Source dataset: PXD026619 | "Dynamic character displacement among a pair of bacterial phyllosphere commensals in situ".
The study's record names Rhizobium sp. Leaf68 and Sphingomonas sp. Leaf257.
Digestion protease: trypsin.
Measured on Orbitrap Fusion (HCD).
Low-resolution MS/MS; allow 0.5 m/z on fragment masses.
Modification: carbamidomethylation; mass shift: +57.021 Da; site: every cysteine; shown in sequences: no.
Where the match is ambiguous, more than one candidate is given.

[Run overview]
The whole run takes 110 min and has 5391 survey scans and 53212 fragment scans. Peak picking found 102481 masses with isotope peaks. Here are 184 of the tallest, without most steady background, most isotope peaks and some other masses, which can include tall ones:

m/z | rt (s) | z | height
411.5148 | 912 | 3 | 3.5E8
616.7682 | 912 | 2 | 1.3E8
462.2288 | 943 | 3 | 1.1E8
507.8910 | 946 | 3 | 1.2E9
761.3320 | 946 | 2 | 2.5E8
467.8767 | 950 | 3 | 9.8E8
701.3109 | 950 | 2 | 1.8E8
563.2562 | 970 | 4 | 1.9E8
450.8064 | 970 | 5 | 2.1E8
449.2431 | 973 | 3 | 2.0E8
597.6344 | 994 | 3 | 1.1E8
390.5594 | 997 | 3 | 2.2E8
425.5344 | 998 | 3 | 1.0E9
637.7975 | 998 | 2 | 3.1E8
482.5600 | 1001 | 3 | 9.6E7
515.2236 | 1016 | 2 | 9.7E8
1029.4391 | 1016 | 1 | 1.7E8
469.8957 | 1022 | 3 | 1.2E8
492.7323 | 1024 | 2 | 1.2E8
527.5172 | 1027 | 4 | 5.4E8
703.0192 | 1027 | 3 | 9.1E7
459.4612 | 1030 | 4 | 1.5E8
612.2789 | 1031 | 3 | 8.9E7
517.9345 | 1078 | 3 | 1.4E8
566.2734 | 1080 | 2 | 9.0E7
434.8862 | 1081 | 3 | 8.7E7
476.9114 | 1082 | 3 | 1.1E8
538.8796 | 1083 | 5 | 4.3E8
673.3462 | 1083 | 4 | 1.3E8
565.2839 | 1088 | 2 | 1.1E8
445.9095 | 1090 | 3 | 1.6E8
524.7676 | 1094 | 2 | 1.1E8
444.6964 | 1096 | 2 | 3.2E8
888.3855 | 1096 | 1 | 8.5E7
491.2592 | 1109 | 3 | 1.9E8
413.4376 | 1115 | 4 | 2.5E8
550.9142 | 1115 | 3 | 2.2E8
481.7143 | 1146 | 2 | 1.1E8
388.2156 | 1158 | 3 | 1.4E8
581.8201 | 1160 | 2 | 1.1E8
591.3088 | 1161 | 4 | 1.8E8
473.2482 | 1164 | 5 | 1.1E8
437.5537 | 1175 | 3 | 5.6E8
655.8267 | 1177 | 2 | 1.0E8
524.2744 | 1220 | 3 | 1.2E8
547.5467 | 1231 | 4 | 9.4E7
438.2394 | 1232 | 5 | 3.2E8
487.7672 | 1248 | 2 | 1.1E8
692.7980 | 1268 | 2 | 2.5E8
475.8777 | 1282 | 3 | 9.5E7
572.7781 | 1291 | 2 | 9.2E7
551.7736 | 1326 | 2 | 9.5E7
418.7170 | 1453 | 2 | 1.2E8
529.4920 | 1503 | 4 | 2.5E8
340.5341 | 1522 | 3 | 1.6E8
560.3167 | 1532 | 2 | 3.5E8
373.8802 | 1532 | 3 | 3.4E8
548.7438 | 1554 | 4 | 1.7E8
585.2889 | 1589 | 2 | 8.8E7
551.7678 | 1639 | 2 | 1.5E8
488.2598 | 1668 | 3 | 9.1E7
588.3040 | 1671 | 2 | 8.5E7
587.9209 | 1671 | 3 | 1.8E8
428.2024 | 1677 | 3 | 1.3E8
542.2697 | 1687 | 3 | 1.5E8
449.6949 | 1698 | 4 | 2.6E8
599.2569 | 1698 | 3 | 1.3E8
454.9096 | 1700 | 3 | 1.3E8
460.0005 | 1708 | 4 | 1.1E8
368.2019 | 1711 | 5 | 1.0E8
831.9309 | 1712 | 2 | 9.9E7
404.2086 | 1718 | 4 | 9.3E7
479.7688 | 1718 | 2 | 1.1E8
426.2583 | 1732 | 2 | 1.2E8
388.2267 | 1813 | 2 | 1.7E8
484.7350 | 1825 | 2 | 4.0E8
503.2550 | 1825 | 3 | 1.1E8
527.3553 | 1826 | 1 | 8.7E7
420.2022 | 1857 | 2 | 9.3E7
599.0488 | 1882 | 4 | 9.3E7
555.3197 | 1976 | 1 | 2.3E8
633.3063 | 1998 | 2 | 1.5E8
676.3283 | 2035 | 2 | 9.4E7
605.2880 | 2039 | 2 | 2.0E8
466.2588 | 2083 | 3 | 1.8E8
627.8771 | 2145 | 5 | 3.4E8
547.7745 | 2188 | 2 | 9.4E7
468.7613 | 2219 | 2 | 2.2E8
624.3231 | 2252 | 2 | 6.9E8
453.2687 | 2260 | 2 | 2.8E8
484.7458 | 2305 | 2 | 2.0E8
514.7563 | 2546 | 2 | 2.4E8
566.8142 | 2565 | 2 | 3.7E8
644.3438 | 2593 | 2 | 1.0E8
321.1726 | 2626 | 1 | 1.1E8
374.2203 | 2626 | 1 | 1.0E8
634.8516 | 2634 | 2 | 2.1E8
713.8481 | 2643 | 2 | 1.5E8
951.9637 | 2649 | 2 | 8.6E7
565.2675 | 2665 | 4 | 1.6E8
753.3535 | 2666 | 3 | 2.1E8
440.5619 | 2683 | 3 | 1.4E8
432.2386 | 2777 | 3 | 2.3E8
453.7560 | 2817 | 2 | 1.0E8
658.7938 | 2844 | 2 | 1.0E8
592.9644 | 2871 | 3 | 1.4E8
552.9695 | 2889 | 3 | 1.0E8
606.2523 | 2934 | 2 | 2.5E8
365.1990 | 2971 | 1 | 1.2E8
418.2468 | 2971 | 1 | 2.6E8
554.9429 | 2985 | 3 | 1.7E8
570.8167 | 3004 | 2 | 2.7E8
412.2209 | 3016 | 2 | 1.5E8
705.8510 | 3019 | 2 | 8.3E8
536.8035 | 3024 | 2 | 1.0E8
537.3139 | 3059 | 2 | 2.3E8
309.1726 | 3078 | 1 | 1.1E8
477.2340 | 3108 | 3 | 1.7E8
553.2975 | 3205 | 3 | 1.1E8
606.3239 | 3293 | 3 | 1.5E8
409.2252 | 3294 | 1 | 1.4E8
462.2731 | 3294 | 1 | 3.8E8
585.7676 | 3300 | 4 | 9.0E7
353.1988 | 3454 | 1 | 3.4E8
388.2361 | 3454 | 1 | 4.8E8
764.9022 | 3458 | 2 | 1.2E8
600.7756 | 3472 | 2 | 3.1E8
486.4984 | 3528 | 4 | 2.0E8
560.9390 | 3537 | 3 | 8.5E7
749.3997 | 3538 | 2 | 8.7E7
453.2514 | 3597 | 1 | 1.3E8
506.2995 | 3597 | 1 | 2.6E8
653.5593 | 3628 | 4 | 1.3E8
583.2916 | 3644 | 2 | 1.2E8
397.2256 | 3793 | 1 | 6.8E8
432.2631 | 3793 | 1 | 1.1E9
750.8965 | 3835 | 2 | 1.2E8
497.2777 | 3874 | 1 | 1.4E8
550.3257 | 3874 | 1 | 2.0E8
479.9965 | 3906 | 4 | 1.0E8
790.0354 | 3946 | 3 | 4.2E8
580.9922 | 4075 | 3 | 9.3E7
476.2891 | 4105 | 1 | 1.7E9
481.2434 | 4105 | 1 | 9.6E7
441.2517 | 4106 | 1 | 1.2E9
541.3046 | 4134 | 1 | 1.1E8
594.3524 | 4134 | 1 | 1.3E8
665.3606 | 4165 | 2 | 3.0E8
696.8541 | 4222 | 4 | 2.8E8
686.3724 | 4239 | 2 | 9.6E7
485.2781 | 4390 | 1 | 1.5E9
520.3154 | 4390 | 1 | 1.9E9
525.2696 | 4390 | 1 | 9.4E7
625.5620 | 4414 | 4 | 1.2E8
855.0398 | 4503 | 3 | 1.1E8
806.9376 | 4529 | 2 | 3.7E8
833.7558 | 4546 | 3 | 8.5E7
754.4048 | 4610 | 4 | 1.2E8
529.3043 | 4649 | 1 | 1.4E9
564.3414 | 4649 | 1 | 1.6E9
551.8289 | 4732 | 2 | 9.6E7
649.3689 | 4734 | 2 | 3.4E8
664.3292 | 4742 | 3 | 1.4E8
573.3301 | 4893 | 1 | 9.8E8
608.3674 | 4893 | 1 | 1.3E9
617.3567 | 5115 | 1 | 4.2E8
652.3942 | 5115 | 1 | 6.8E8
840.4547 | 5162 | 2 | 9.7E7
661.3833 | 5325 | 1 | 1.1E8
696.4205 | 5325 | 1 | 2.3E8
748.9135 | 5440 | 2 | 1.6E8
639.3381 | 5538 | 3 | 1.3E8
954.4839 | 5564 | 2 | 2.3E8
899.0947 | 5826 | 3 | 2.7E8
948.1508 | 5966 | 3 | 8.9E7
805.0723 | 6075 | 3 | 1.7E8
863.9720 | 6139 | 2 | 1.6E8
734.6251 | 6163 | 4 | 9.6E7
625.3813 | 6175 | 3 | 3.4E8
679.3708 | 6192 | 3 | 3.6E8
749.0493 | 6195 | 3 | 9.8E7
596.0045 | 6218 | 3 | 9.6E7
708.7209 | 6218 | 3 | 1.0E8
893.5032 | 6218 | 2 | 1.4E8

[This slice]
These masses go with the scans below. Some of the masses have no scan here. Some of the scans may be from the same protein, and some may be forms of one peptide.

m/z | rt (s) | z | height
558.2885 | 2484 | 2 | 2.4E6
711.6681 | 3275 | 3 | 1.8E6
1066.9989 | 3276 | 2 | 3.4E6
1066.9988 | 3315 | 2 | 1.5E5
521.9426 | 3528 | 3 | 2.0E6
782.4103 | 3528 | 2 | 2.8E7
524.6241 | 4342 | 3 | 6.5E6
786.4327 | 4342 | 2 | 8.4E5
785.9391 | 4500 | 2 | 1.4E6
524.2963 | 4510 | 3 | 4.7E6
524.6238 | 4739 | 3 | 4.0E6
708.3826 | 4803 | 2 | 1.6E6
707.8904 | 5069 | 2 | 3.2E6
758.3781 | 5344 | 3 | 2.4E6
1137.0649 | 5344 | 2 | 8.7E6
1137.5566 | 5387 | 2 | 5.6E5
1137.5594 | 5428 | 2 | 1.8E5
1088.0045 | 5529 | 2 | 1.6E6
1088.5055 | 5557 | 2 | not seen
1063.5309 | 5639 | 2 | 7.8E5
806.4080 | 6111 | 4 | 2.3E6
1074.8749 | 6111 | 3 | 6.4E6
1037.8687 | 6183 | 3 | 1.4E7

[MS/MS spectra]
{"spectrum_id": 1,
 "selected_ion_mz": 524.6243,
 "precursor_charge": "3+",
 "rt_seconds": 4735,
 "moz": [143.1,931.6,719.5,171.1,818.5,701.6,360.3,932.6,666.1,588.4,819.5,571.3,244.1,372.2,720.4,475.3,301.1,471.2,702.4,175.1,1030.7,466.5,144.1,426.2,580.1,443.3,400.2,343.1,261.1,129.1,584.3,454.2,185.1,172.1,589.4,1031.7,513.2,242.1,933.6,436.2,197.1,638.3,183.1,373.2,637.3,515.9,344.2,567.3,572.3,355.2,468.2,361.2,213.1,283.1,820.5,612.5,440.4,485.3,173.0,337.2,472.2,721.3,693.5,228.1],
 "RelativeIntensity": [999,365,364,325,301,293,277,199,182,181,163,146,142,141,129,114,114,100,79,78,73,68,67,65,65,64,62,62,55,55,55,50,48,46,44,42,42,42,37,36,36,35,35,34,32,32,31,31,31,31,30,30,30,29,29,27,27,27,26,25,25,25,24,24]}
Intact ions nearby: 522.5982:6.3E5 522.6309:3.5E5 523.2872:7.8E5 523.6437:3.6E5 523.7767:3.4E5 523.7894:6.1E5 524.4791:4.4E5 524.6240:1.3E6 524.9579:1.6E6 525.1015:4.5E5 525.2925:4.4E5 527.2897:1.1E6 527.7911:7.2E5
Peak assignments: 175.1 y1 +R, 360.3 y3 +GK, 475.3 y4 +N[+0.9840], 588.4 y5 +L, 719.5 y6 +M, 818.5 y7 +V, 931.6 y8 +L, 466.5 y8 2+, 1030.7 y9 +V, 515.9 y9 2+, 580.1 y10 2+ +Q, 637.3 y11 2+ +D, 666.1 y12 2+ +G, 701.6 y13 2+ +A, 171.1 b2 +GL, 242.1 b3 +A, 143.1 a2, 571.3 y5-NH3 or y10-NH3 2+, 361.2 y3 M+1, 589.4 y5 M+1, 720.4 y6 M+1, 819.5 y7 M+1, 932.6 y8 M+1, 1031.7 y9 M+1
Proposed peptide: GLAGDQVLVMLN[+0.9840]GKR (fair, 80%); else none of these (speculative, 20%)

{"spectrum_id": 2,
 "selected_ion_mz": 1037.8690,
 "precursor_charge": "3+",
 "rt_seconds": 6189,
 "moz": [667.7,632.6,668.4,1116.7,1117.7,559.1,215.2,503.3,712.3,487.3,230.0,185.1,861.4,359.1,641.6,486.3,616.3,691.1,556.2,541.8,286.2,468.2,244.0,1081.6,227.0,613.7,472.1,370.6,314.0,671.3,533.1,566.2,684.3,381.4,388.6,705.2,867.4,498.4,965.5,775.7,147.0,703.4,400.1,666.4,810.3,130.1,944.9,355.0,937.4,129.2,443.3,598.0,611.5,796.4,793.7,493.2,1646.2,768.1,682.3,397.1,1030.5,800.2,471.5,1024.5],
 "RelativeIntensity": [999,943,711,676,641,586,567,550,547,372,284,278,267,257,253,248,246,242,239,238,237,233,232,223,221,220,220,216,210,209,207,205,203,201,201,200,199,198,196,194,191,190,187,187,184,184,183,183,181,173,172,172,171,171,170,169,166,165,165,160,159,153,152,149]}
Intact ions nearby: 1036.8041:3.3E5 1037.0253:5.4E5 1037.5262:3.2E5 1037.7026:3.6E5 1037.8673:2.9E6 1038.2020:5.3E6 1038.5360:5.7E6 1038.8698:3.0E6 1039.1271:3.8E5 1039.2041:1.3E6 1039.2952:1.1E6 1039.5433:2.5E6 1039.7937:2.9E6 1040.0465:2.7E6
Peak assignments: 147.0 y1 +K, 503.3 y4 +DQL, 616.3 y5 +I, 861.4 y7 +NM, 1116.7 y10 +PSA, 559.1 y10 2+, 215.2 b2 +TL, 286.2 b3 +A, 487.3 b5 +NS, 671.3 b7 +PS, 867.4 b9 +PV, 1081.6 b11 +DV, 598.0 b12 2+ +I, 712.3 b15 2+ +SAA, 129.2 y1-H2O, 486.3 y4-NH3, 965.5 b10-NH3, 703.4 b15-H2O 2+, 768.1 b16-H2O 2+
Proposed peptide: TLANSPSPVDVISAAELTTQPSANMIDQLK (good, 90%)

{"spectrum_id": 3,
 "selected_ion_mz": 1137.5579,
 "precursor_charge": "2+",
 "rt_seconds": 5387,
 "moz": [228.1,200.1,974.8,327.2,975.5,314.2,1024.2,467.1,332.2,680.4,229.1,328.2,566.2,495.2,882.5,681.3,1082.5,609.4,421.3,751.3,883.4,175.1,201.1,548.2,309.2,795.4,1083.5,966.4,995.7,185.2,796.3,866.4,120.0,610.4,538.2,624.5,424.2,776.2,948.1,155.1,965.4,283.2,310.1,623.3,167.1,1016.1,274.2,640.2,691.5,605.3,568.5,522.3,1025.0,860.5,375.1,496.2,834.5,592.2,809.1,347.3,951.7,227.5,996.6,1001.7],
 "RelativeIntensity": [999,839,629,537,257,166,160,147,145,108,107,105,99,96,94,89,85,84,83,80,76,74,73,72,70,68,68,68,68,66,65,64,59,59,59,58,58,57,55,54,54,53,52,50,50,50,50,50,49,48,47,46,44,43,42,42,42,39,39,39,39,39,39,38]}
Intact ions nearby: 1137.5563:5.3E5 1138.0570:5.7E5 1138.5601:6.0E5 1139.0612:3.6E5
Peak assignments: 175.1 y1 +R, 274.2 y2 +V, 421.3 y3 +F, 522.3 y4 +T, 609.4 y5 +S, 680.4 y6 +A, 795.4 y7 +D, 882.5 y8 +S, 1082.5 y10 +SI, 809.1 y15 2+, 974.8 y18 2+ +PSF, 1024.2 y19 2+ +V, 228.1 b2 +NI, 327.2 b3 +V, 424.2 b4 +P, 592.2 y5-NH3, 309.2 b3-H2O, 200.1 a2, 120.0 Imm-F, 1083.5 y10 M+1
Proposed peptide: NIVPSFYAGQN[+0.9840]SISDASTFVR (tentative, 45%); else NIVPSFYAGQ[+0.9840]NSISDASTFVR (speculative, 20%); else none of these (speculative, 35%)
The site of the modification is ambiguous.

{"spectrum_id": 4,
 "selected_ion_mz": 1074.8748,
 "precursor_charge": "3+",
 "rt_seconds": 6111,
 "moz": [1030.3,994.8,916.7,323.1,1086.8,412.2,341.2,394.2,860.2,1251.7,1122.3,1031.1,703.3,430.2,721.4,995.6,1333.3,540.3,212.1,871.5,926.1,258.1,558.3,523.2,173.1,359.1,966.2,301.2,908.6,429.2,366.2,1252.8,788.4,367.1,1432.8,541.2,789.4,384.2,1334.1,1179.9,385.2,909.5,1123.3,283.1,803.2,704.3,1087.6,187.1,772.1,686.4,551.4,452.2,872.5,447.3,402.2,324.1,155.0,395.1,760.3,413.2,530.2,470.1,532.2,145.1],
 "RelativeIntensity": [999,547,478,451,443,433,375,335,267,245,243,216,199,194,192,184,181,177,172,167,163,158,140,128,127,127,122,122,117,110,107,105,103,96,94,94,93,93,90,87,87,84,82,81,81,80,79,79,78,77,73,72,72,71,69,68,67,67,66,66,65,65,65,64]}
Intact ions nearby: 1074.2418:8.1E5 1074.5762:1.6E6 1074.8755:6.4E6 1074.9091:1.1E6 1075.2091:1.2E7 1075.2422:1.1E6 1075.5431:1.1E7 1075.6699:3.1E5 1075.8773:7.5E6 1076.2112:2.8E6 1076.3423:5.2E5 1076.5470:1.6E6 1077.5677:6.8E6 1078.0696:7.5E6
Peak assignments: 686.4 y6, 871.5 y8 +QG, 803.2 y14 2+, 860.2 y15 2+ +N, 916.7 y16 2+ +L, 966.2 y17 2+ +V, 994.8 y18 2+ +G, 1030.3 y19 2+ +A, 1086.8 y20 2+ +I, 1122.3 y21 2+ +A, 1179.9 y22 2+ +D, 1251.7 y24 2+ +GS, 1333.3 y25 2+ +Y, 1432.8 y27 2+ +AQ, 187.1 b2 +EG, 258.1 b3 +A, 359.1 b4 +T, 430.2 b5 +A, 558.3 b6 +Q, 341.2 b4-H2O, 412.2 b5-H2O, 540.3 b6-H2O, 703.3 b7-H2O, 760.3 b8-H2O, 402.2 a5, 530.2 a6, 721.4 y13 2+ or b7, 413.2 b5-H2O M+1, 872.5 y8 M+1
Proposed peptide: EGATAQYGSDAIAGVLNYGLREDQGIEIVGR (firm, 99%)

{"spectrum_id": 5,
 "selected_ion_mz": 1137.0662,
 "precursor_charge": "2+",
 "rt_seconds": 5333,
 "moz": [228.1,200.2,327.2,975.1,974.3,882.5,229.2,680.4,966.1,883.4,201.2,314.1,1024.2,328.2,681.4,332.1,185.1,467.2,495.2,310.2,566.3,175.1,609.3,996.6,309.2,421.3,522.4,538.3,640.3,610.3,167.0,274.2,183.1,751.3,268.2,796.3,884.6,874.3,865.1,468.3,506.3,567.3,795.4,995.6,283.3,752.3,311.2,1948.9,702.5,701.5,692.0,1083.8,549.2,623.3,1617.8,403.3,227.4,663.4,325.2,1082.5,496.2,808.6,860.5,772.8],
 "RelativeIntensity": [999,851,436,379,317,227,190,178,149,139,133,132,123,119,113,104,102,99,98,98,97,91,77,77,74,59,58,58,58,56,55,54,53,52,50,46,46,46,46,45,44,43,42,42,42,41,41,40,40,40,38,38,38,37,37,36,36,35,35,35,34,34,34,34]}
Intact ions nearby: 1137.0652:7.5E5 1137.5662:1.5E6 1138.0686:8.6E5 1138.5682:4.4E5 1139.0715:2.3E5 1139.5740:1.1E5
Peak assignments: 175.1 y1 +R, 274.2 y2 +V, 421.3 y3 +F, 522.4 y4 +T, 609.3 y5 +S, 680.4 y6 +A, 795.4 y7 +D, 882.5 y8 +S, 995.6 y9 +I, 1082.5 y10 +S, 808.6 y15 2+, 974.3 y18 2+ +PSF, 228.1 b2 +NI, 327.2 b3 +V, 403.3 y3-H2O, 663.4 y6-NH3, 309.2 b3-H2O, 310.2 b3-NH3, 640.3 b6-H2O, 200.2 a2, 883.4 y8 M+1
Proposed peptide: NIVPSFYAGQNSISDASTFVR (firm, 99%)

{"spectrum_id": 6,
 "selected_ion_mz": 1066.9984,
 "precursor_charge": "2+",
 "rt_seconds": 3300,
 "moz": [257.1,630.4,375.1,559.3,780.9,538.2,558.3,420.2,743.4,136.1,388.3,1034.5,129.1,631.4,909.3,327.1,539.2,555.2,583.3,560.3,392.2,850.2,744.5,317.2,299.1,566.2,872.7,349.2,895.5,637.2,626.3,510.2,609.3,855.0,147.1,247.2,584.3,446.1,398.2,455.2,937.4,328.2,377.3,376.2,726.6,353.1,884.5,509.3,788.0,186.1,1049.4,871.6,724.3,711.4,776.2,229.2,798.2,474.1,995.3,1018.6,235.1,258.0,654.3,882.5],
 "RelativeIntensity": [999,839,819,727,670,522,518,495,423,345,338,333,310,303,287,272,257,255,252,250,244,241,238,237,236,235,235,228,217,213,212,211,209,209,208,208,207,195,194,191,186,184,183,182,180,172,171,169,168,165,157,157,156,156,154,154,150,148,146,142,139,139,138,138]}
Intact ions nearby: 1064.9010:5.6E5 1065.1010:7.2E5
Peak assignments: 147.1 y1 +K, 317.2 y3 +GL, 388.3 y4 +A, 559.3 y6 +GN, 630.4 y7 +A, 743.4 y8 +I, 871.6 y9 +Q, 1034.5 y10 +Y, 129.1 b2 +AG, 257.1 b3 +Q, 420.2 b4 +Y, 583.3 b5 +Y, 654.3 b6 +A, 711.4 b7 +G, 299.1 y3-H2O, 566.2 b5-NH3, 637.2 b6-NH3, 995.3 b10-NH3, 229.2 a3, 392.2 a4, 555.2 a5, 626.3 a6, 136.1 Imm-Y, 560.3 y6 M+1, 631.4 y7 M+1, 744.5 y8 M+1
Proposed peptide: AGQYYAGDGESYQIAGNAGLK (firm, 99%)

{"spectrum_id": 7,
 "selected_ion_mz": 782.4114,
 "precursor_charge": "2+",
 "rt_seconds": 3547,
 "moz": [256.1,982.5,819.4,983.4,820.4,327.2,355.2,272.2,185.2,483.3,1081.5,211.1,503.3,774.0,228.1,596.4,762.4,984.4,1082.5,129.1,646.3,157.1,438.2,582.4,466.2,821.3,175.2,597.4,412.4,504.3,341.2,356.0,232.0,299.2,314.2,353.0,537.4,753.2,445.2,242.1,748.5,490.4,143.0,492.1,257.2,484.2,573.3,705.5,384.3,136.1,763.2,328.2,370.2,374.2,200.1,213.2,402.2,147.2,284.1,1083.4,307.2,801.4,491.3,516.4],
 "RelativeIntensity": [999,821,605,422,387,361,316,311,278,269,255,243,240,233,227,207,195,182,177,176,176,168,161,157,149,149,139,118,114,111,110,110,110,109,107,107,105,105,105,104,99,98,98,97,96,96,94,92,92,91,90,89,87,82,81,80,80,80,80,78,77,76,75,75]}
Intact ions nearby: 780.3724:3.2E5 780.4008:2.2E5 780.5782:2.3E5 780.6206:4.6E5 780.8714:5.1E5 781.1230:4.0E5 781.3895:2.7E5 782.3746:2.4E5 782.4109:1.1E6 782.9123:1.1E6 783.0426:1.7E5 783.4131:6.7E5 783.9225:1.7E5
Peak assignments: 175.2 y1 +R, 232.0 y2 +G, 402.2 y4 +GL, 503.3 y5 +T, 762.4 y8 +GSD, 819.4 y9 +G, 982.5 y10 +Y, 1081.5 y11 +V, 143.0 b2 +AA, 256.1 b3 +L, 355.2 b4 +V, 483.3 b5 +Q, 582.4 b6 +V, 157.1 y1-H2O, 384.3 y4-H2O, 801.4 y9-H2O, 466.2 b5-NH3, 228.1 a3, 327.2 y3-H2O or a4, 136.1 Imm-Y, 356.0 b4 M+1, 484.2 b5 M+1, 763.2 y8 M+1, 820.4 y9 M+1, 983.4 y10 M+1, 1082.5 y11 M+1
Proposed peptide: AALVQVYGGSDTGLGR (firm, 99%)

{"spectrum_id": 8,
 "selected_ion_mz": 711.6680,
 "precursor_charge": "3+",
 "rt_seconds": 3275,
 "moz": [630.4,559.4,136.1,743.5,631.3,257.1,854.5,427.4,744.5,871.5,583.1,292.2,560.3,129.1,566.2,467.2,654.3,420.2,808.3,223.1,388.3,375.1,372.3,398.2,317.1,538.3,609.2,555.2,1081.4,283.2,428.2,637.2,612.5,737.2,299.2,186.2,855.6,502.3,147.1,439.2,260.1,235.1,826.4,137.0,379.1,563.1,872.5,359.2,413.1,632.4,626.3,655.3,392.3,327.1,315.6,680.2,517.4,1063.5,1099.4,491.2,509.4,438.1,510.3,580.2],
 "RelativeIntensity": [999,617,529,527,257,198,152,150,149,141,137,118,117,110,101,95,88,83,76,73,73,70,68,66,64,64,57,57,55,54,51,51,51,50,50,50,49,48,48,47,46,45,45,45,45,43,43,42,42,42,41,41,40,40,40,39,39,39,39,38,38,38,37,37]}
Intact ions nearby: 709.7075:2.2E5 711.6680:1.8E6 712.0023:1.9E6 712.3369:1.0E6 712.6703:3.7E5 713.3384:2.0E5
The same neutral mass as scan 6, in a different charge state and at about the same time. Shared peaks include scan 6's b4, y1, y3, y4, y6, y7, y8 and y9.
Peak assignments: 147.1 y1 +K, 260.1 y2 +L, 317.1 y3 +G, 388.3 y4 +A, 502.3 y5 +N, 559.4 y6 +G, 630.4 y7 +A, 743.5 y8 +I, 372.3 y8 2+, 871.5 y9 +Q, 257.1 b3 +AGQ, 420.2 b4 +Y, 292.2 b5 2+ +Y, 826.4 b8 +AGD, 1099.4 b11 +GES, 299.2 y3-H2O, 854.5 y9-NH3, 566.2 b5-NH3, 808.3 b8-H2O, 1081.4 b11-H2O, 555.2 a5, 129.1 b2 or y1-H2O, 654.3 b6 or y13 2+, 136.1 Imm-Y, 560.3 y6 M+1, 631.3 y7 M+1, 744.5 y8 M+1, 855.6 y9-NH3 M+1, 872.5 y9 M+1
Proposed peptide: AGQYYAGDGESYQIAGNAGLK (firm, 99%)

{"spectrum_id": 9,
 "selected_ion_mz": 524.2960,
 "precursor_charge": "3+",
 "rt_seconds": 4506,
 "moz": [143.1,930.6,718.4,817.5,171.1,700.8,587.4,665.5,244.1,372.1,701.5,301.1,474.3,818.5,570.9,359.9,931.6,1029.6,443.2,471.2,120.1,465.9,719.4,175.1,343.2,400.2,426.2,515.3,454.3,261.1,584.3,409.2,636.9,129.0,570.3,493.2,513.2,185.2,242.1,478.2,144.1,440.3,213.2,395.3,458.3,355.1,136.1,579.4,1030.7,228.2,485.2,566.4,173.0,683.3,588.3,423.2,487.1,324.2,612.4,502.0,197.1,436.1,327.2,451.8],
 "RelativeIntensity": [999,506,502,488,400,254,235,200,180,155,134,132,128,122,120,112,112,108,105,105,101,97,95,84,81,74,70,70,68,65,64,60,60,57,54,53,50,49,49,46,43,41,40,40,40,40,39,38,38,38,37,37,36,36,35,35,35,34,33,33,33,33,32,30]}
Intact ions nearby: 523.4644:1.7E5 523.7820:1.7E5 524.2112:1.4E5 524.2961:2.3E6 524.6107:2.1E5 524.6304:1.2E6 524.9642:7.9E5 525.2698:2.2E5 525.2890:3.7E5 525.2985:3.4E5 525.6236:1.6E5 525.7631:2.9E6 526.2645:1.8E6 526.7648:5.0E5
Peak assignments: 175.1 y1 +R, 474.3 y4 +NGK, 587.4 y5 +L, 718.4 y6 +M, 359.9 y6 2+, 817.5 y7 +V, 409.2 y7 2+, 930.6 y8 +L, 465.9 y8 2+, 1029.6 y9 +V, 515.3 y9 2+, 579.4 y10 2+ +Q, 636.9 y11 2+ +D, 665.5 y12 2+ +G, 700.8 y13 2+ +A, 171.1 b2 +GL, 242.1 b3 +A, 343.2 y3-NH3, 143.1 a2, 588.3 y5 M+1, 719.4 y6 M+1, 818.5 y7 M+1, 931.6 y8 M+1, 1030.7 y9 M+1
Proposed peptide: GLAGDQVLVMLNGKR (firm, 99%)

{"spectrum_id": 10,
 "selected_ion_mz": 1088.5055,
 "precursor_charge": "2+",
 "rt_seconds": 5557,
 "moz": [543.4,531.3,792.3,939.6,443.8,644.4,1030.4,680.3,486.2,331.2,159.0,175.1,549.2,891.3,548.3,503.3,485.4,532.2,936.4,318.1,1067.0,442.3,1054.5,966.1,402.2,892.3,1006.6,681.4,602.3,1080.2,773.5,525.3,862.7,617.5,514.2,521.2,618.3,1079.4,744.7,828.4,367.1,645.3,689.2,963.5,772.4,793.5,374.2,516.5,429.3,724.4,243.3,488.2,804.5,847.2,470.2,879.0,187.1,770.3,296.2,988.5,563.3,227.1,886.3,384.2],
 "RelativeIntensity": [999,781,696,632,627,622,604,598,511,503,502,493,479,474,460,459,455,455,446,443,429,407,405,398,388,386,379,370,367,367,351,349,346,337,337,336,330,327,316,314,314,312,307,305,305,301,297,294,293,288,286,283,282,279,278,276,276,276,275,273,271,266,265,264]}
Peak assignments: 175.1 y1 +R, 548.3 y5, 792.3 y7 +DE, 891.3 y8 +V, 1054.5 y9 +Y, 402.2 b4, 549.2 b5 +F, 384.2 b4-H2O, 374.2 a4
Proposed peptide: GTWGFISATAEYVDEGQTSR as its M+1 isotope (good, 90%)

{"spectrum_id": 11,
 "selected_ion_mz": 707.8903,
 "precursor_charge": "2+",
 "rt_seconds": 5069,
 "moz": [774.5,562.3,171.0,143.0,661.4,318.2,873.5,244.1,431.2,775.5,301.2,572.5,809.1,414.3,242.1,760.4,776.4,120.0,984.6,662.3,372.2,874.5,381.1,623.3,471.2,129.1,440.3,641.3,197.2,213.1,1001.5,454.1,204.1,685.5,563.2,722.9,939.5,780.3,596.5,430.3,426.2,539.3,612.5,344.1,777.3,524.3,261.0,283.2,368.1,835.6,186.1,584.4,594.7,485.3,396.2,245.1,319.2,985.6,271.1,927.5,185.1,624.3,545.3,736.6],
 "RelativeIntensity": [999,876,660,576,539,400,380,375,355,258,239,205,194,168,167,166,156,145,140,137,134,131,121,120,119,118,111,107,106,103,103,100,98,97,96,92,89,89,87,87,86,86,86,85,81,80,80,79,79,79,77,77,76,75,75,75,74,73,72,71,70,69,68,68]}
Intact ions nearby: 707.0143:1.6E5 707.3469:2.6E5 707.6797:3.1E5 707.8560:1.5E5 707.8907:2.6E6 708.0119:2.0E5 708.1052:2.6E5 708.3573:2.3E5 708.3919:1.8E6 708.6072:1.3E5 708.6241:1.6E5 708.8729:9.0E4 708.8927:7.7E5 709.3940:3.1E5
Against scan 9, this peptide measures about 156.10 Da lighter. Recurring here: that scan's b2 and b3. Moved by the same mass: scan 9's y4 to 318.2 (y3 here), y5 to 431.2 (y4 here), y6 to 562.3 (y5 here), y7 to 661.4 (y6 here), y8 to 774.5 (y7 here).
Peak assignments: 204.1 y2 +GK, 318.2 y3 +N, 431.2 y4 +L, 562.3 y5 +M, 661.4 y6 +V, 774.5 y7 +L, 873.5 y8 +V, 1001.5 y9 +Q, 171.0 b2 +GL, 242.1 b3 +A, 641.3 b7, 129.1 y1-H2O, 186.1 y2-H2O, 301.2 y3-NH3, 545.3 y5-NH3, 396.2 b5-H2O, 524.3 b6-H2O, 623.3 b7-H2O, 835.6 b9-H2O, 143.0 a2, 271.1 a4, 414.3 b5 or y4-NH3, 984.6 b10 or y9-NH3, 563.2 y5 M+1, 662.3 y6 M+1, 775.5 y7 M+1, 874.5 y8 M+1
Proposed peptide: GLAGDQVLVMLNGK (firm, 99%)

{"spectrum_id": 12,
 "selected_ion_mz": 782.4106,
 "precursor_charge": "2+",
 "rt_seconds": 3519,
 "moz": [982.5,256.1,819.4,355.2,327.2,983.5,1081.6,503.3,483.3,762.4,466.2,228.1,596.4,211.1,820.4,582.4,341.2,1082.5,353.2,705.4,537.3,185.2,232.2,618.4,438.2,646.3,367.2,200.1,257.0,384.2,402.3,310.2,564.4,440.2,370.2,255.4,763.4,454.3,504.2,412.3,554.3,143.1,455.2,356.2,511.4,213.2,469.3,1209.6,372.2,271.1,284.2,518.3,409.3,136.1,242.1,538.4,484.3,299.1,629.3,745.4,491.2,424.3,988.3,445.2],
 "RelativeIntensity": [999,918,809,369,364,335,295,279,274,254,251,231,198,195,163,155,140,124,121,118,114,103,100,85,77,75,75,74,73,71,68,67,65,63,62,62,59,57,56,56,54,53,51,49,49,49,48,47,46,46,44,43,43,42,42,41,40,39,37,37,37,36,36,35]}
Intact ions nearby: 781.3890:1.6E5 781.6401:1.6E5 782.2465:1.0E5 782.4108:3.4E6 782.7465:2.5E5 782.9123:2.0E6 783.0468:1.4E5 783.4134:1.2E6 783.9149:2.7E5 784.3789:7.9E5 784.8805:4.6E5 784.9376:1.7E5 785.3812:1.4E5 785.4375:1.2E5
Same precursor as scan 7 and at about the same time. Shared peaks include scan 7's b6, y2, y4, y5, y8, y9, y10 and y11.
Peak assignments: 232.2 y2 +GR, 402.3 y4 +GL, 503.3 y5 +T, 618.4 y6 +D, 705.4 y7 +S, 762.4 y8 +G, 819.4 y9 +G, 982.5 y10 +Y, 1081.6 y11 +V, 1209.6 y12 +Q, 143.1 b2 +AA, 256.1 b3 +L, 355.2 b4 +V, 483.3 b5 +Q, 582.4 b6 +V, 327.2 y3-H2O, 384.2 y4-H2O, 596.4 y12-H2O 2+, 466.2 b5-NH3, 564.4 b6-H2O, 228.1 a3, 554.3 a6, 136.1 Imm-Y, 356.2 b4 M+1, 484.3 b5 M+1, 504.2 y5 M+1, 763.4 y8 M+1, 820.4 y9 M+1, 983.5 y10 M+1, 1082.5 y11 M+1
Proposed peptide: AALVQVYGGSDTGLGR (firm, 99%)

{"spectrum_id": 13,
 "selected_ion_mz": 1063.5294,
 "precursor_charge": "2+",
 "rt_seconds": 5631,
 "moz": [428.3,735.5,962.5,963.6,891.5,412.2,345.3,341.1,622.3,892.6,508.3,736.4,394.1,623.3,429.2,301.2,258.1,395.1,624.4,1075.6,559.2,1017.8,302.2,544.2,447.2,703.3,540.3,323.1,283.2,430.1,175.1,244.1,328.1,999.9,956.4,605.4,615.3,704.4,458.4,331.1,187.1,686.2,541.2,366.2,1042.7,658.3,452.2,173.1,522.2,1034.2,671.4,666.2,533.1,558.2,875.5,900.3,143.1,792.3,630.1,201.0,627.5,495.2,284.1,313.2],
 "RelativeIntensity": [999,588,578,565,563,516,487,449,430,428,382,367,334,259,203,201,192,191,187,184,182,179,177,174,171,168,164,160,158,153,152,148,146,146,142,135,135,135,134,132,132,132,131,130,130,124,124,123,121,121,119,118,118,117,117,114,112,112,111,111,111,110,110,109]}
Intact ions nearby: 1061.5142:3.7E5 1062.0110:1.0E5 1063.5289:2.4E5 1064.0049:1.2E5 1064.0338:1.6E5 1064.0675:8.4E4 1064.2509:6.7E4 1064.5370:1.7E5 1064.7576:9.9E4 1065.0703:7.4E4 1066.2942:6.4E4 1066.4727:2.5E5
Compared with scan 4, this peptide measures about 1096.56 Da lighter. Recurring here: that scan's b2, b3 and b6.
Peak assignments: 175.1 y1 +R, 345.3 y3 +GL, 508.3 y4 +Y, 622.3 y5 +N, 735.5 y6 +L, 891.5 y8 +GV, 962.5 y9 +A, 1075.6 y10 +I, 187.1 b2 +EG, 258.1 b3 +A, 558.2 b6 +TAQ, 341.1 b4-H2O, 412.2 b5-H2O, 540.3 b6-H2O, 703.3 b7-H2O, 736.4 y6 M+1
Proposed peptide: EGATAQYGSDAIAGVLNYGLR (firm, 99%)

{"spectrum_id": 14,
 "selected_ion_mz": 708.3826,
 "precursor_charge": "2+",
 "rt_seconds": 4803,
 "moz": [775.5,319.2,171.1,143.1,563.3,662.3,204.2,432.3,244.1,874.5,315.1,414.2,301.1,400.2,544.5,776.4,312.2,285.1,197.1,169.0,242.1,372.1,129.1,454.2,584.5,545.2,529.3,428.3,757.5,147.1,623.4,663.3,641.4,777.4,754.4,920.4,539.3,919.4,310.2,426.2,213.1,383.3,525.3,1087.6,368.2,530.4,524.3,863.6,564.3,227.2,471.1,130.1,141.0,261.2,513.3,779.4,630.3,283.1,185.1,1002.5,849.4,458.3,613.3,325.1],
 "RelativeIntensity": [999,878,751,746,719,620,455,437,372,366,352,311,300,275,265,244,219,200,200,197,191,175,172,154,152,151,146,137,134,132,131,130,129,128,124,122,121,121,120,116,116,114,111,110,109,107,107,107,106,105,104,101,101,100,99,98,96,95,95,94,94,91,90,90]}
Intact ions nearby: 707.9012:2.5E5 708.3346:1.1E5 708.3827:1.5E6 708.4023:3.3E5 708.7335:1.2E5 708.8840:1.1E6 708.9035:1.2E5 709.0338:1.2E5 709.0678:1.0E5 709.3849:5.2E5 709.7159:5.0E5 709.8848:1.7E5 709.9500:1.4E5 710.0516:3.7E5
Relative to scan 11, the neutral mass is about 0.98 Da heavier. Recurring here: scan 11's b2, b3, b7 and y2.
Peak assignments: 147.1 y1 +K, 204.2 y2 +G, 319.2 y3 +N[+0.9840], 432.3 y4 +L, 563.3 y5 +M, 662.3 y6 +V, 775.5 y7 +L, 874.5 y8 +V, 1002.5 y9 +Q, 171.1 b2 +GL, 242.1 b3 +A, 414.2 b5 +GD, 641.4 b7 +QV, 754.4 b8 +L, 129.1 y1-H2O, 301.1 y3-H2O, 545.2 y5-H2O, 524.3 b6-H2O, 525.3 b6-NH3, 143.1 a2, 613.3 a7, 623.4 b7-H2O or y12 2+, 564.3 y5 M+1, 663.3 y6 M+1, 776.4 y7 M+1
Proposed peptide: GLAGDQVLVMLN[+0.9840]GK (firm, 99%)

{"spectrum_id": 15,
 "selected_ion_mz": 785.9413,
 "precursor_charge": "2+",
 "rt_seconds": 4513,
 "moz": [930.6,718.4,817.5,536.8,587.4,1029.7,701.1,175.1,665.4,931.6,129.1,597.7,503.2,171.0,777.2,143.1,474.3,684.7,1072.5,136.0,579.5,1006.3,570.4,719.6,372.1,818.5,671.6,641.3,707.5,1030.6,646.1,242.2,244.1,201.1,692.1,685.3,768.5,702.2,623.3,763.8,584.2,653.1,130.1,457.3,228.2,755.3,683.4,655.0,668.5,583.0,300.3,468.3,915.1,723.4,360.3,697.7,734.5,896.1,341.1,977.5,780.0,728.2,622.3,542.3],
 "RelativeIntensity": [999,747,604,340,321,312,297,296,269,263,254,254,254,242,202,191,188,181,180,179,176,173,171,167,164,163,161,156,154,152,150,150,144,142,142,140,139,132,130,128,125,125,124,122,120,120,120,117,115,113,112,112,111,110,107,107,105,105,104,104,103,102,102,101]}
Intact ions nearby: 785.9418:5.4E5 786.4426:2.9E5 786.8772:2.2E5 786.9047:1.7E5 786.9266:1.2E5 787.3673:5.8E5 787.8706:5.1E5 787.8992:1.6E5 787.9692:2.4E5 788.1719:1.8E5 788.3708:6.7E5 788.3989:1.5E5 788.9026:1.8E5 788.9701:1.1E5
Same neutral mass as scan 9, at another charge and at about the same time. Recurring here: that scan's y5, y6, y7, y8, y9, y10 2+, y12 2+ and y13 2+.
Peak assignments: 175.1 y1 +R, 360.3 y3 +GK, 474.3 y4 +N, 587.4 y5 +L, 718.4 y6 +M, 817.5 y7 +V, 930.6 y8 +L, 1029.7 y9 +V, 579.5 y10 2+ +Q, 665.4 y12 2+ +GD, 701.1 y13 2+ +A, 171.0 b2 +GL, 242.2 b3 +A, 542.3 b6 +GDQ, 641.3 b7 +V, 457.3 y4-NH3, 570.4 y5-NH3, 623.3 b7-H2O, 143.1 a2, 777.2 parent-H2O 2+, 719.6 y6 M+1, 818.5 y7 M+1, 931.6 y8 M+1, 1030.6 y9 M+1
Proposed peptide: GLAGDQVLVMLNGKR (firm, 99%)

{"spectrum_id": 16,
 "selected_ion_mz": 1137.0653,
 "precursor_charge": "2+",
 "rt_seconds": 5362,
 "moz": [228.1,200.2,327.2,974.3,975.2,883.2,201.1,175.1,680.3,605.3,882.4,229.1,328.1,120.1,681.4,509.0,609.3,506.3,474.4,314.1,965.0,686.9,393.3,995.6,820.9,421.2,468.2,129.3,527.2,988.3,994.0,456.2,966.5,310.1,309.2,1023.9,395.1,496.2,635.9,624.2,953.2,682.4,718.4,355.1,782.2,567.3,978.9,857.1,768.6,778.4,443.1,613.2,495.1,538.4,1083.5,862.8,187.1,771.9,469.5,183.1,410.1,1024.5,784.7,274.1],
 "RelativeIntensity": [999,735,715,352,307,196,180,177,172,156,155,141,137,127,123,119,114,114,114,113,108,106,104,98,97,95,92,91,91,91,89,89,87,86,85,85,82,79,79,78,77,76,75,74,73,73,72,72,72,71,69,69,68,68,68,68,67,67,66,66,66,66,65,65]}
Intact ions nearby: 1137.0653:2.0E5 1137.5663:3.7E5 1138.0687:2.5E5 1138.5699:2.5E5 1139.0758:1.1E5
Same precursor as scan 5 and at about the same time. Shared peaks include that scan's y1, y2, y3, y5, y6, y8, y9 and y18 2+.
Peak assignments: 175.1 y1 +R, 274.1 y2 +V, 421.2 y3 +F, 609.3 y5 +ST, 680.3 y6 +A, 882.4 y8 +SD, 995.6 y9 +I, 974.3 y18 2+, 228.1 b2 +NI, 327.2 b3 +V, 778.4 y7-NH3, 309.2 b3-H2O, 310.1 b3-NH3, 200.2 a2, 120.1 Imm-F
Proposed peptide: NIVPSFYAGQNSISDASTFVR (good, 90%)

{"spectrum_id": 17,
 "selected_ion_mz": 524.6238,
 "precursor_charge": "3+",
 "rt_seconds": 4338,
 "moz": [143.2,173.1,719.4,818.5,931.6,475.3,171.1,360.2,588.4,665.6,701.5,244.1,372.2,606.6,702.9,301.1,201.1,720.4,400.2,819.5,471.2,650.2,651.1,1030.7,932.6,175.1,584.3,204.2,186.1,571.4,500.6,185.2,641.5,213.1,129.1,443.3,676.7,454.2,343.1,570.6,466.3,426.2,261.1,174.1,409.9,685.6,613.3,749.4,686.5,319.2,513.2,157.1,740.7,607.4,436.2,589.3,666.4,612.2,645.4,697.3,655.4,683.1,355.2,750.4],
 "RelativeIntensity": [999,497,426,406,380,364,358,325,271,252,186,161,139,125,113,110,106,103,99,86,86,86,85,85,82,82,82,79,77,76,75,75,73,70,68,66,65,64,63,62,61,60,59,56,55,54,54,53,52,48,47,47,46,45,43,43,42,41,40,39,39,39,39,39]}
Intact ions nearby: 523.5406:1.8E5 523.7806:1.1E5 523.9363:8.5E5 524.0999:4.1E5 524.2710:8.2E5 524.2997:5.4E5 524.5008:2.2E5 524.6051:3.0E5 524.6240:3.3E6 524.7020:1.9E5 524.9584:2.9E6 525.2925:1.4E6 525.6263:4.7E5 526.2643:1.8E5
Compared with scan 15, this peptide measures about 0.98 Da heavier. The peaks in common include scan 15's b2, y1, y3 and y13 2+.
Peak assignments: 175.1 y1 +R, 360.2 y3 +GK, 475.3 y4 +N[+0.9840], 588.4 y5 +L, 719.4 y6 +M, 818.5 y7 +V, 409.9 y7 2+, 931.6 y8 +L, 466.3 y8 2+, 1030.7 y9 +V, 701.5 y13 2+, 171.1 b2 +GL, 143.2 a2, 589.3 y5 M+1, 720.4 y6 M+1, 819.5 y7 M+1, 932.6 y8 M+1
Proposed peptide: GLAGDQVLVMLN[+0.9840]GKR (firm, 98%)

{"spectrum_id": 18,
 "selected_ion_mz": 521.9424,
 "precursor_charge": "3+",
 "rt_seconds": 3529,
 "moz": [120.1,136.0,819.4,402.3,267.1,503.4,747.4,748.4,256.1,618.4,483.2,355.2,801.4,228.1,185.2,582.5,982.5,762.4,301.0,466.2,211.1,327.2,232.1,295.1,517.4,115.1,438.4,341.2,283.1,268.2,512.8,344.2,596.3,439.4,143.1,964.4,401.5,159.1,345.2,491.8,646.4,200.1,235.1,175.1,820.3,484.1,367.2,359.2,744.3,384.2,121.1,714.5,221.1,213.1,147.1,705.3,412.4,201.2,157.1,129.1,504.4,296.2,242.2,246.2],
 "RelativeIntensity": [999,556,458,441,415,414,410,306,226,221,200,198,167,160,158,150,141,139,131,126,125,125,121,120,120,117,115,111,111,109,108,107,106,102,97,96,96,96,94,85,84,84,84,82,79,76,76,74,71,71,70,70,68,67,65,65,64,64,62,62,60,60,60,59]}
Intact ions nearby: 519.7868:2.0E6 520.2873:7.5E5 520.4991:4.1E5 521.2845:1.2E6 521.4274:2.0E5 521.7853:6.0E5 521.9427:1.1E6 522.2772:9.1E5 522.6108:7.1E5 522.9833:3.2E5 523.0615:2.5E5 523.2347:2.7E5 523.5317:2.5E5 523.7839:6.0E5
The same neutral mass as scan 12, at another charge and at about the same time. Shared peaks include scan 12's y2, y4, y5, y6, y7, y8, y9 and y10.
Peak assignments: 175.1 y1 +R, 232.1 y2 +G, 345.2 y3 +L, 402.3 y4 +G, 503.4 y5 +T, 618.4 y6 +D, 705.3 y7 +S, 762.4 y8 +G, 819.4 y9 +G, 982.5 y10 +Y, 491.8 y10 2+, 143.1 b2 +AA, 256.1 b3 +L, 355.2 b4 +V, 242.2 b5 2+ +Q, 582.5 b6 +V, 157.1 y1-H2O, 327.2 y3-H2O, 384.2 y4-H2O, 744.3 y8-H2O, 801.4 y9-H2O, 964.4 y10-H2O, 596.3 y12-H2O 2+, 466.2 b5-NH3, 115.1 a2, 228.1 a3, 136.0 Imm-Y, 504.4 y5 M+1, 820.3 y9 M+1
Proposed peptide: AALVQVYGGSDTGLGR (firm, 99%)

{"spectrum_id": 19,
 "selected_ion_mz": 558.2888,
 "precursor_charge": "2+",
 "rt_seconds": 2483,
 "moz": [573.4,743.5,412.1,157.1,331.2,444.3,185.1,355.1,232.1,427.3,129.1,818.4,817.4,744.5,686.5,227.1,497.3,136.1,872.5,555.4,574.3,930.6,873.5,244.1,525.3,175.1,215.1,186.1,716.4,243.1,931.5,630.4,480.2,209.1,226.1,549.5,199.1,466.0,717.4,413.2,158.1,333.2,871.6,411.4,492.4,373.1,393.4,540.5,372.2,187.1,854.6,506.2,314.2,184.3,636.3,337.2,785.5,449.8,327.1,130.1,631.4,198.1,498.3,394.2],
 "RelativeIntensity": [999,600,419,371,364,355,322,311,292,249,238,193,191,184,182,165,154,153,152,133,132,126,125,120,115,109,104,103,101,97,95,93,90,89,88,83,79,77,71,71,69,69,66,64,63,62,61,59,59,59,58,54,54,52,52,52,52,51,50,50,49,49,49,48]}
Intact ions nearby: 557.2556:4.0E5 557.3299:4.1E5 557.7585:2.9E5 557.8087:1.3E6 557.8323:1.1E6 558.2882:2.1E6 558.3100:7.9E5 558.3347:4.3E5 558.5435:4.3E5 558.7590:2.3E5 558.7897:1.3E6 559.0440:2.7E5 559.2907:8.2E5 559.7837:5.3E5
Peak assignments: 175.1 y1 +R, 232.1 y2 +G, 331.2 y3 +V, 444.3 y4 +I, 573.4 y5 +E, 686.5 y6 +I, 743.5 y7 +G, 372.2 y7 2+, 871.6 y8 +Q, 373.1 b3 +EDQ, 157.1 y1-H2O, 215.1 y2-NH3, 314.2 y3-NH3, 555.4 y5-H2O, 854.6 y8-NH3, 227.1 b2-H2O, 355.1 b3-H2O, 412.1 b4-H2O, 525.3 b5-H2O, 427.3 y4-NH3 or y8-H2O 2+, 549.5 parent-H2O 2+, 574.3 y5 M+1, 744.5 y7 M+1
Proposed peptide: EDQGIEIVGR (firm, 99%)

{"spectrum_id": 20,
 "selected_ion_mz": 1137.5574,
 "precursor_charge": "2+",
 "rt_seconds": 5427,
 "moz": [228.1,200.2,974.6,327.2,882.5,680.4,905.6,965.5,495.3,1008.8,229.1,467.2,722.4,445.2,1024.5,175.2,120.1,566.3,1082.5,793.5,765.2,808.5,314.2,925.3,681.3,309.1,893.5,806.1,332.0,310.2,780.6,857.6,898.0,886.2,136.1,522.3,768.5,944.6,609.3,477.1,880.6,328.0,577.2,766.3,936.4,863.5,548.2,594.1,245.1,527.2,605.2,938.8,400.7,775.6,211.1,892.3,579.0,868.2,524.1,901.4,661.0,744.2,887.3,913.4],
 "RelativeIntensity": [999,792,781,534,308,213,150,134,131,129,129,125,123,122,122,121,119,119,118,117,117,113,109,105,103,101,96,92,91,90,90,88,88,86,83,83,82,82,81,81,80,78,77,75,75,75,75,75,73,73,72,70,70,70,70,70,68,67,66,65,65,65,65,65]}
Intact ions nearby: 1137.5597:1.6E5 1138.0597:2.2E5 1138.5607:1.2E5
Relative to scan 5, the neutral mass is about 0.98 Da heavier. Recurring here: scan 5's b2, b3, y1, y4, y5, y6, y10 and y18 2+.
Peak assignments: 175.2 y1 +R, 522.3 y4 +TFV, 609.3 y5 +S, 680.4 y6 +A, 1082.5 y10, 974.6 y18 2+, 228.1 b2 +NI, 327.2 b3 +V, 965.5 y18-H2O 2+, 211.1 b2-NH3, 309.1 b3-H2O, 200.2 a2, 793.5 a7, 882.5 y8 or y16 2+, 120.1 Imm-F, 136.1 Imm-Y, 681.3 y6 M+1
Proposed peptide: NIVPSFYAGQN[+0.9840]SISDASTFVR (fair, 70%); else NIVPSFYAGQ[+0.9840]NSISDASTFVR (speculative, 20%); else none of these (speculative, 10%)
The site of the modification is ambiguous.

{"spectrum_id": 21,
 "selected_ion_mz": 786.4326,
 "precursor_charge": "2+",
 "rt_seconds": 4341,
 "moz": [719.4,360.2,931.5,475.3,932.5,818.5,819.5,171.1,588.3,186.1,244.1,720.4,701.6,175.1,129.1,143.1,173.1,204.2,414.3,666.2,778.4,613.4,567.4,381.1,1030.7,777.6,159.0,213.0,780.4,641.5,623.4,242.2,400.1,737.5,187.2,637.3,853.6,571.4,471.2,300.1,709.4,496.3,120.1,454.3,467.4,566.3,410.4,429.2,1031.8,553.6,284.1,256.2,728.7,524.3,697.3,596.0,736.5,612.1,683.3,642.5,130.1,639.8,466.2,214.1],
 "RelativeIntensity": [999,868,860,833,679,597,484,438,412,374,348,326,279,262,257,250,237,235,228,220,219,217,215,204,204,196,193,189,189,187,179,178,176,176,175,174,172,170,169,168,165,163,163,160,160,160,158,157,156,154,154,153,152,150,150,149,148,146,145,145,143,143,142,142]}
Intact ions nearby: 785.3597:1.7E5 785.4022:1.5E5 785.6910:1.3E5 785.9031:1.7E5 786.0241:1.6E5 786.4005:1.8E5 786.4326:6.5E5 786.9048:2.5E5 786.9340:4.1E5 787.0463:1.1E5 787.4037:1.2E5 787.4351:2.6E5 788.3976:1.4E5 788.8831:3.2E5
Same neutral mass as scan 17, at another charge and at about the same time. Recurring here: scan 17's y3, y4, y5, y6, y7, y8, y9 and y13 2+.
Peak assignments: 175.1 y1 +R, 360.2 y3 +GK, 475.3 y4 +N[+0.9840], 588.3 y5 +L, 719.4 y6 +M, 818.5 y7 +V, 931.5 y8 +L, 1030.7 y9 +V, 637.3 y11 2+ +DQ, 701.6 y13 2+ +AG, 171.1 b2 +GL, 242.2 b3 +A, 414.3 b5 +GD, 524.3 b6-H2O, 623.4 b7-H2O, 736.5 b8-H2O, 143.1 a2, 777.6 parent-H2O 2+, 720.4 y6 M+1, 1031.8 y9 M+1
Proposed peptide: GLAGDQVLVMLN[+0.9840]GKR (firm, 99%)

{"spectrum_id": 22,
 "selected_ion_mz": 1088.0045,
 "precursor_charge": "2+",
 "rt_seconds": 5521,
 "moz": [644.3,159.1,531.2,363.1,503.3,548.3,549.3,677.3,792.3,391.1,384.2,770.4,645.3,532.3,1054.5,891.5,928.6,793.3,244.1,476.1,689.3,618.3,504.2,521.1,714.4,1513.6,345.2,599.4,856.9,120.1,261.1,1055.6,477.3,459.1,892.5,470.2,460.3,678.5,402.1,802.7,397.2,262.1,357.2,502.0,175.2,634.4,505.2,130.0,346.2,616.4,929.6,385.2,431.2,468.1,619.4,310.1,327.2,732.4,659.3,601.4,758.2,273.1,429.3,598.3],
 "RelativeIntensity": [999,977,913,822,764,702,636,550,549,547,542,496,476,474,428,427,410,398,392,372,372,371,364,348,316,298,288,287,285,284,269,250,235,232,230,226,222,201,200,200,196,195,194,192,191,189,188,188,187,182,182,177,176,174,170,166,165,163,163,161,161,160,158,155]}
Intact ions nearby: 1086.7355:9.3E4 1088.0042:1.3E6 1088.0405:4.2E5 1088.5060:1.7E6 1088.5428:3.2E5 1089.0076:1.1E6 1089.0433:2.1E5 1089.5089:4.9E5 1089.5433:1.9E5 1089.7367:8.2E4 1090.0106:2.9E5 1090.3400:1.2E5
Peak assignments: 175.2 y1 +R, 363.1 y3 +TS, 548.3 y5 +GQ, 677.3 y6 +E, 792.3 y7 +D, 891.5 y8 +V, 1054.5 y9 +Y, 1513.6 y14, 345.2 b3 +GTW, 402.1 b4 +G, 244.1 y2-H2O, 659.3 y6-H2O, 327.2 b3-H2O, 384.2 b4-H2O, 531.2 b5-H2O, 644.3 b6-H2O, 634.4 a6, 120.1 Imm-F, 385.2 b4-H2O M+1, 645.3 b6-H2O M+1, 892.5 y8 M+1, 1055.6 y9 M+1
Proposed peptide: GTWGFISATAEYVDEGQTSR (firm, 99%)

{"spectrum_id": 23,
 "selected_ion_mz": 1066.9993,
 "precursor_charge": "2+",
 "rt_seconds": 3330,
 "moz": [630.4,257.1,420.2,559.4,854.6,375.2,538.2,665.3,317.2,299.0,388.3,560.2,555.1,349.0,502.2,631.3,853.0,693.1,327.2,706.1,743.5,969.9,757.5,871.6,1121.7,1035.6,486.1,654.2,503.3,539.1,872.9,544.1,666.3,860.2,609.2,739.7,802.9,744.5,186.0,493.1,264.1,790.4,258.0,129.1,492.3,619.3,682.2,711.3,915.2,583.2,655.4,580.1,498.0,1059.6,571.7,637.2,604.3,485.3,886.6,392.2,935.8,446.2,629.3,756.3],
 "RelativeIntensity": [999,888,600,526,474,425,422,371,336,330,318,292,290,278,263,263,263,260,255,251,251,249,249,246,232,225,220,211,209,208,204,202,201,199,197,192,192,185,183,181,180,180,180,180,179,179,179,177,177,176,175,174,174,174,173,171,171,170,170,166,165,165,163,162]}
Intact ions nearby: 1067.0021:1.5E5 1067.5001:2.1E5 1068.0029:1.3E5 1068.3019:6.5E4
The same precursor as scan 6 and at about the same time. Shared peaks include that scan's b6, b7, y3, y4, y6, y7, y8 and y9.
Peak assignments: 317.2 y3 +GLK, 388.3 y4 +A, 502.2 y5 +N, 559.4 y6 +G, 630.4 y7 +A, 743.5 y8 +I, 871.6 y9 +Q, 1121.7 y11 +SY, 129.1 b2 +AG, 257.1 b3 +Q, 420.2 b4 +Y, 583.2 b5 +Y, 654.2 b6 +A, 711.3 b7 +G, 485.3 y5-NH3, 637.2 b6-NH3, 392.2 a4, 631.3 y7 M+1
Proposed peptide: AGQYYAGDGESYQIAGNAGLK (firm, 99%)

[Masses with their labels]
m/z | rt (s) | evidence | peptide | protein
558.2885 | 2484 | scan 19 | EDQGIEIVGR | TonB-dependent receptor (A0A7Y7QYJ5)
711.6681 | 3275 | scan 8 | AGQYYAGDGESYQIAGNAGLK | TonB-dependent receptor (A0A7Y7QYJ5)
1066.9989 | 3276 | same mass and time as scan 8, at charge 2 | AGQYYAGDGESYQIAGNAGLK | TonB-dependent receptor (A0A7Y7QYJ5)
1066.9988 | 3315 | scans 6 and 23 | AGQYYAGDGESYQIAGNAGLK | TonB-dependent receptor (A0A7Y7QYJ5)
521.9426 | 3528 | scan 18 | AALVQVYGGSDTGLGR | TonB-dependent receptor (A0A7Y7QYJ5)
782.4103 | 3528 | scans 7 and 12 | AALVQVYGGSDTGLGR | TonB-dependent receptor (A0A7Y7QYJ5)
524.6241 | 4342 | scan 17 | GLAGDQVLVMLN[+0.9840]GKR | TonB-dependent receptor (A0A7Y7QYJ5)
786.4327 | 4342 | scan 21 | GLAGDQVLVMLN[+0.9840]GKR | TonB-dependent receptor (A0A7Y7QYJ5)
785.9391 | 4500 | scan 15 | GLAGDQVLVMLNGKR | TonB-dependent receptor (A0A7Y7QYJ5)
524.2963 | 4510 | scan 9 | GLAGDQVLVMLNGKR | TonB-dependent receptor (A0A7Y7QYJ5)
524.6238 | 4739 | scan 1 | GLAGDQVLVMLN[+0.9840]GKR (uncertain) | TonB-dependent receptor (A0A7Y7QYJ5), if the peptide is right
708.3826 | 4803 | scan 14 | GLAGDQVLVMLN[+0.9840]GK | TonB-dependent receptor (A0A7Y7QYJ5)
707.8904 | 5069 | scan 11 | GLAGDQVLVMLNGK | TonB-dependent receptor (A0A7Y7QYJ5)
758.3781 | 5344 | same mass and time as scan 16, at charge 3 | NIVPSFYAGQNSISDASTFVR | TonB-dependent receptor (A0A7Y7QYJ5)
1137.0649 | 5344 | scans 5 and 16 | NIVPSFYAGQNSISDASTFVR | TonB-dependent receptor (A0A7Y7QYJ5)
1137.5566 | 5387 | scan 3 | NIVPSFYAGQN[+0.9840]SISDASTFVR (only a guess) | TonB-dependent receptor (A0A7Y7QYJ5), if the peptide is right
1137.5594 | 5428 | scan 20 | NIVPSFYAGQN[+0.9840]SISDASTFVR (site uncertain) | TonB-dependent receptor (A0A7Y7QYJ5)
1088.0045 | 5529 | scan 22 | GTWGFISATAEYVDEGQTSR | TonB-dependent receptor (A0A7Y7QYJ5)
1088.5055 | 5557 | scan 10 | GTWGFISATAEYVDEGQTSR as its M+1 isotope | TonB-dependent receptor (A0A7Y7QYJ5)
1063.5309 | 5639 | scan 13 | EGATAQYGSDAIAGVLNYGLR | TonB-dependent receptor (A0A7Y7QYJ5)
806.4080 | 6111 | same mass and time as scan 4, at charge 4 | EGATAQYGSDAIAGVLNYGLREDQGIEIVGR | TonB-dependent receptor (A0A7Y7QYJ5)
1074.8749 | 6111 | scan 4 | EGATAQYGSDAIAGVLNYGLREDQGIEIVGR | TonB-dependent receptor (A0A7Y7QYJ5)
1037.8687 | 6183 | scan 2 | TLANSPSPVDVISAAELTTQPSANMIDQLK | TonB-dependent receptor (A0A7Y7QYJ5)

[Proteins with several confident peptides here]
- Scans 2, 4, 5, 6, 7, 8, 9, 10, 11, 12, 13, 14, 15, 16, 17, 18, 19, 20, 21, 22 and 23: 10 peptides of TonB-dependent receptor (HKX05_19900, A0A7Y7QYJ5, Sphingomonas sanguinis). These scans cover residues 73-123, 129-143, 147-162 and 185-256 of its 897 residues. Scans 1 and 3 may belong here too.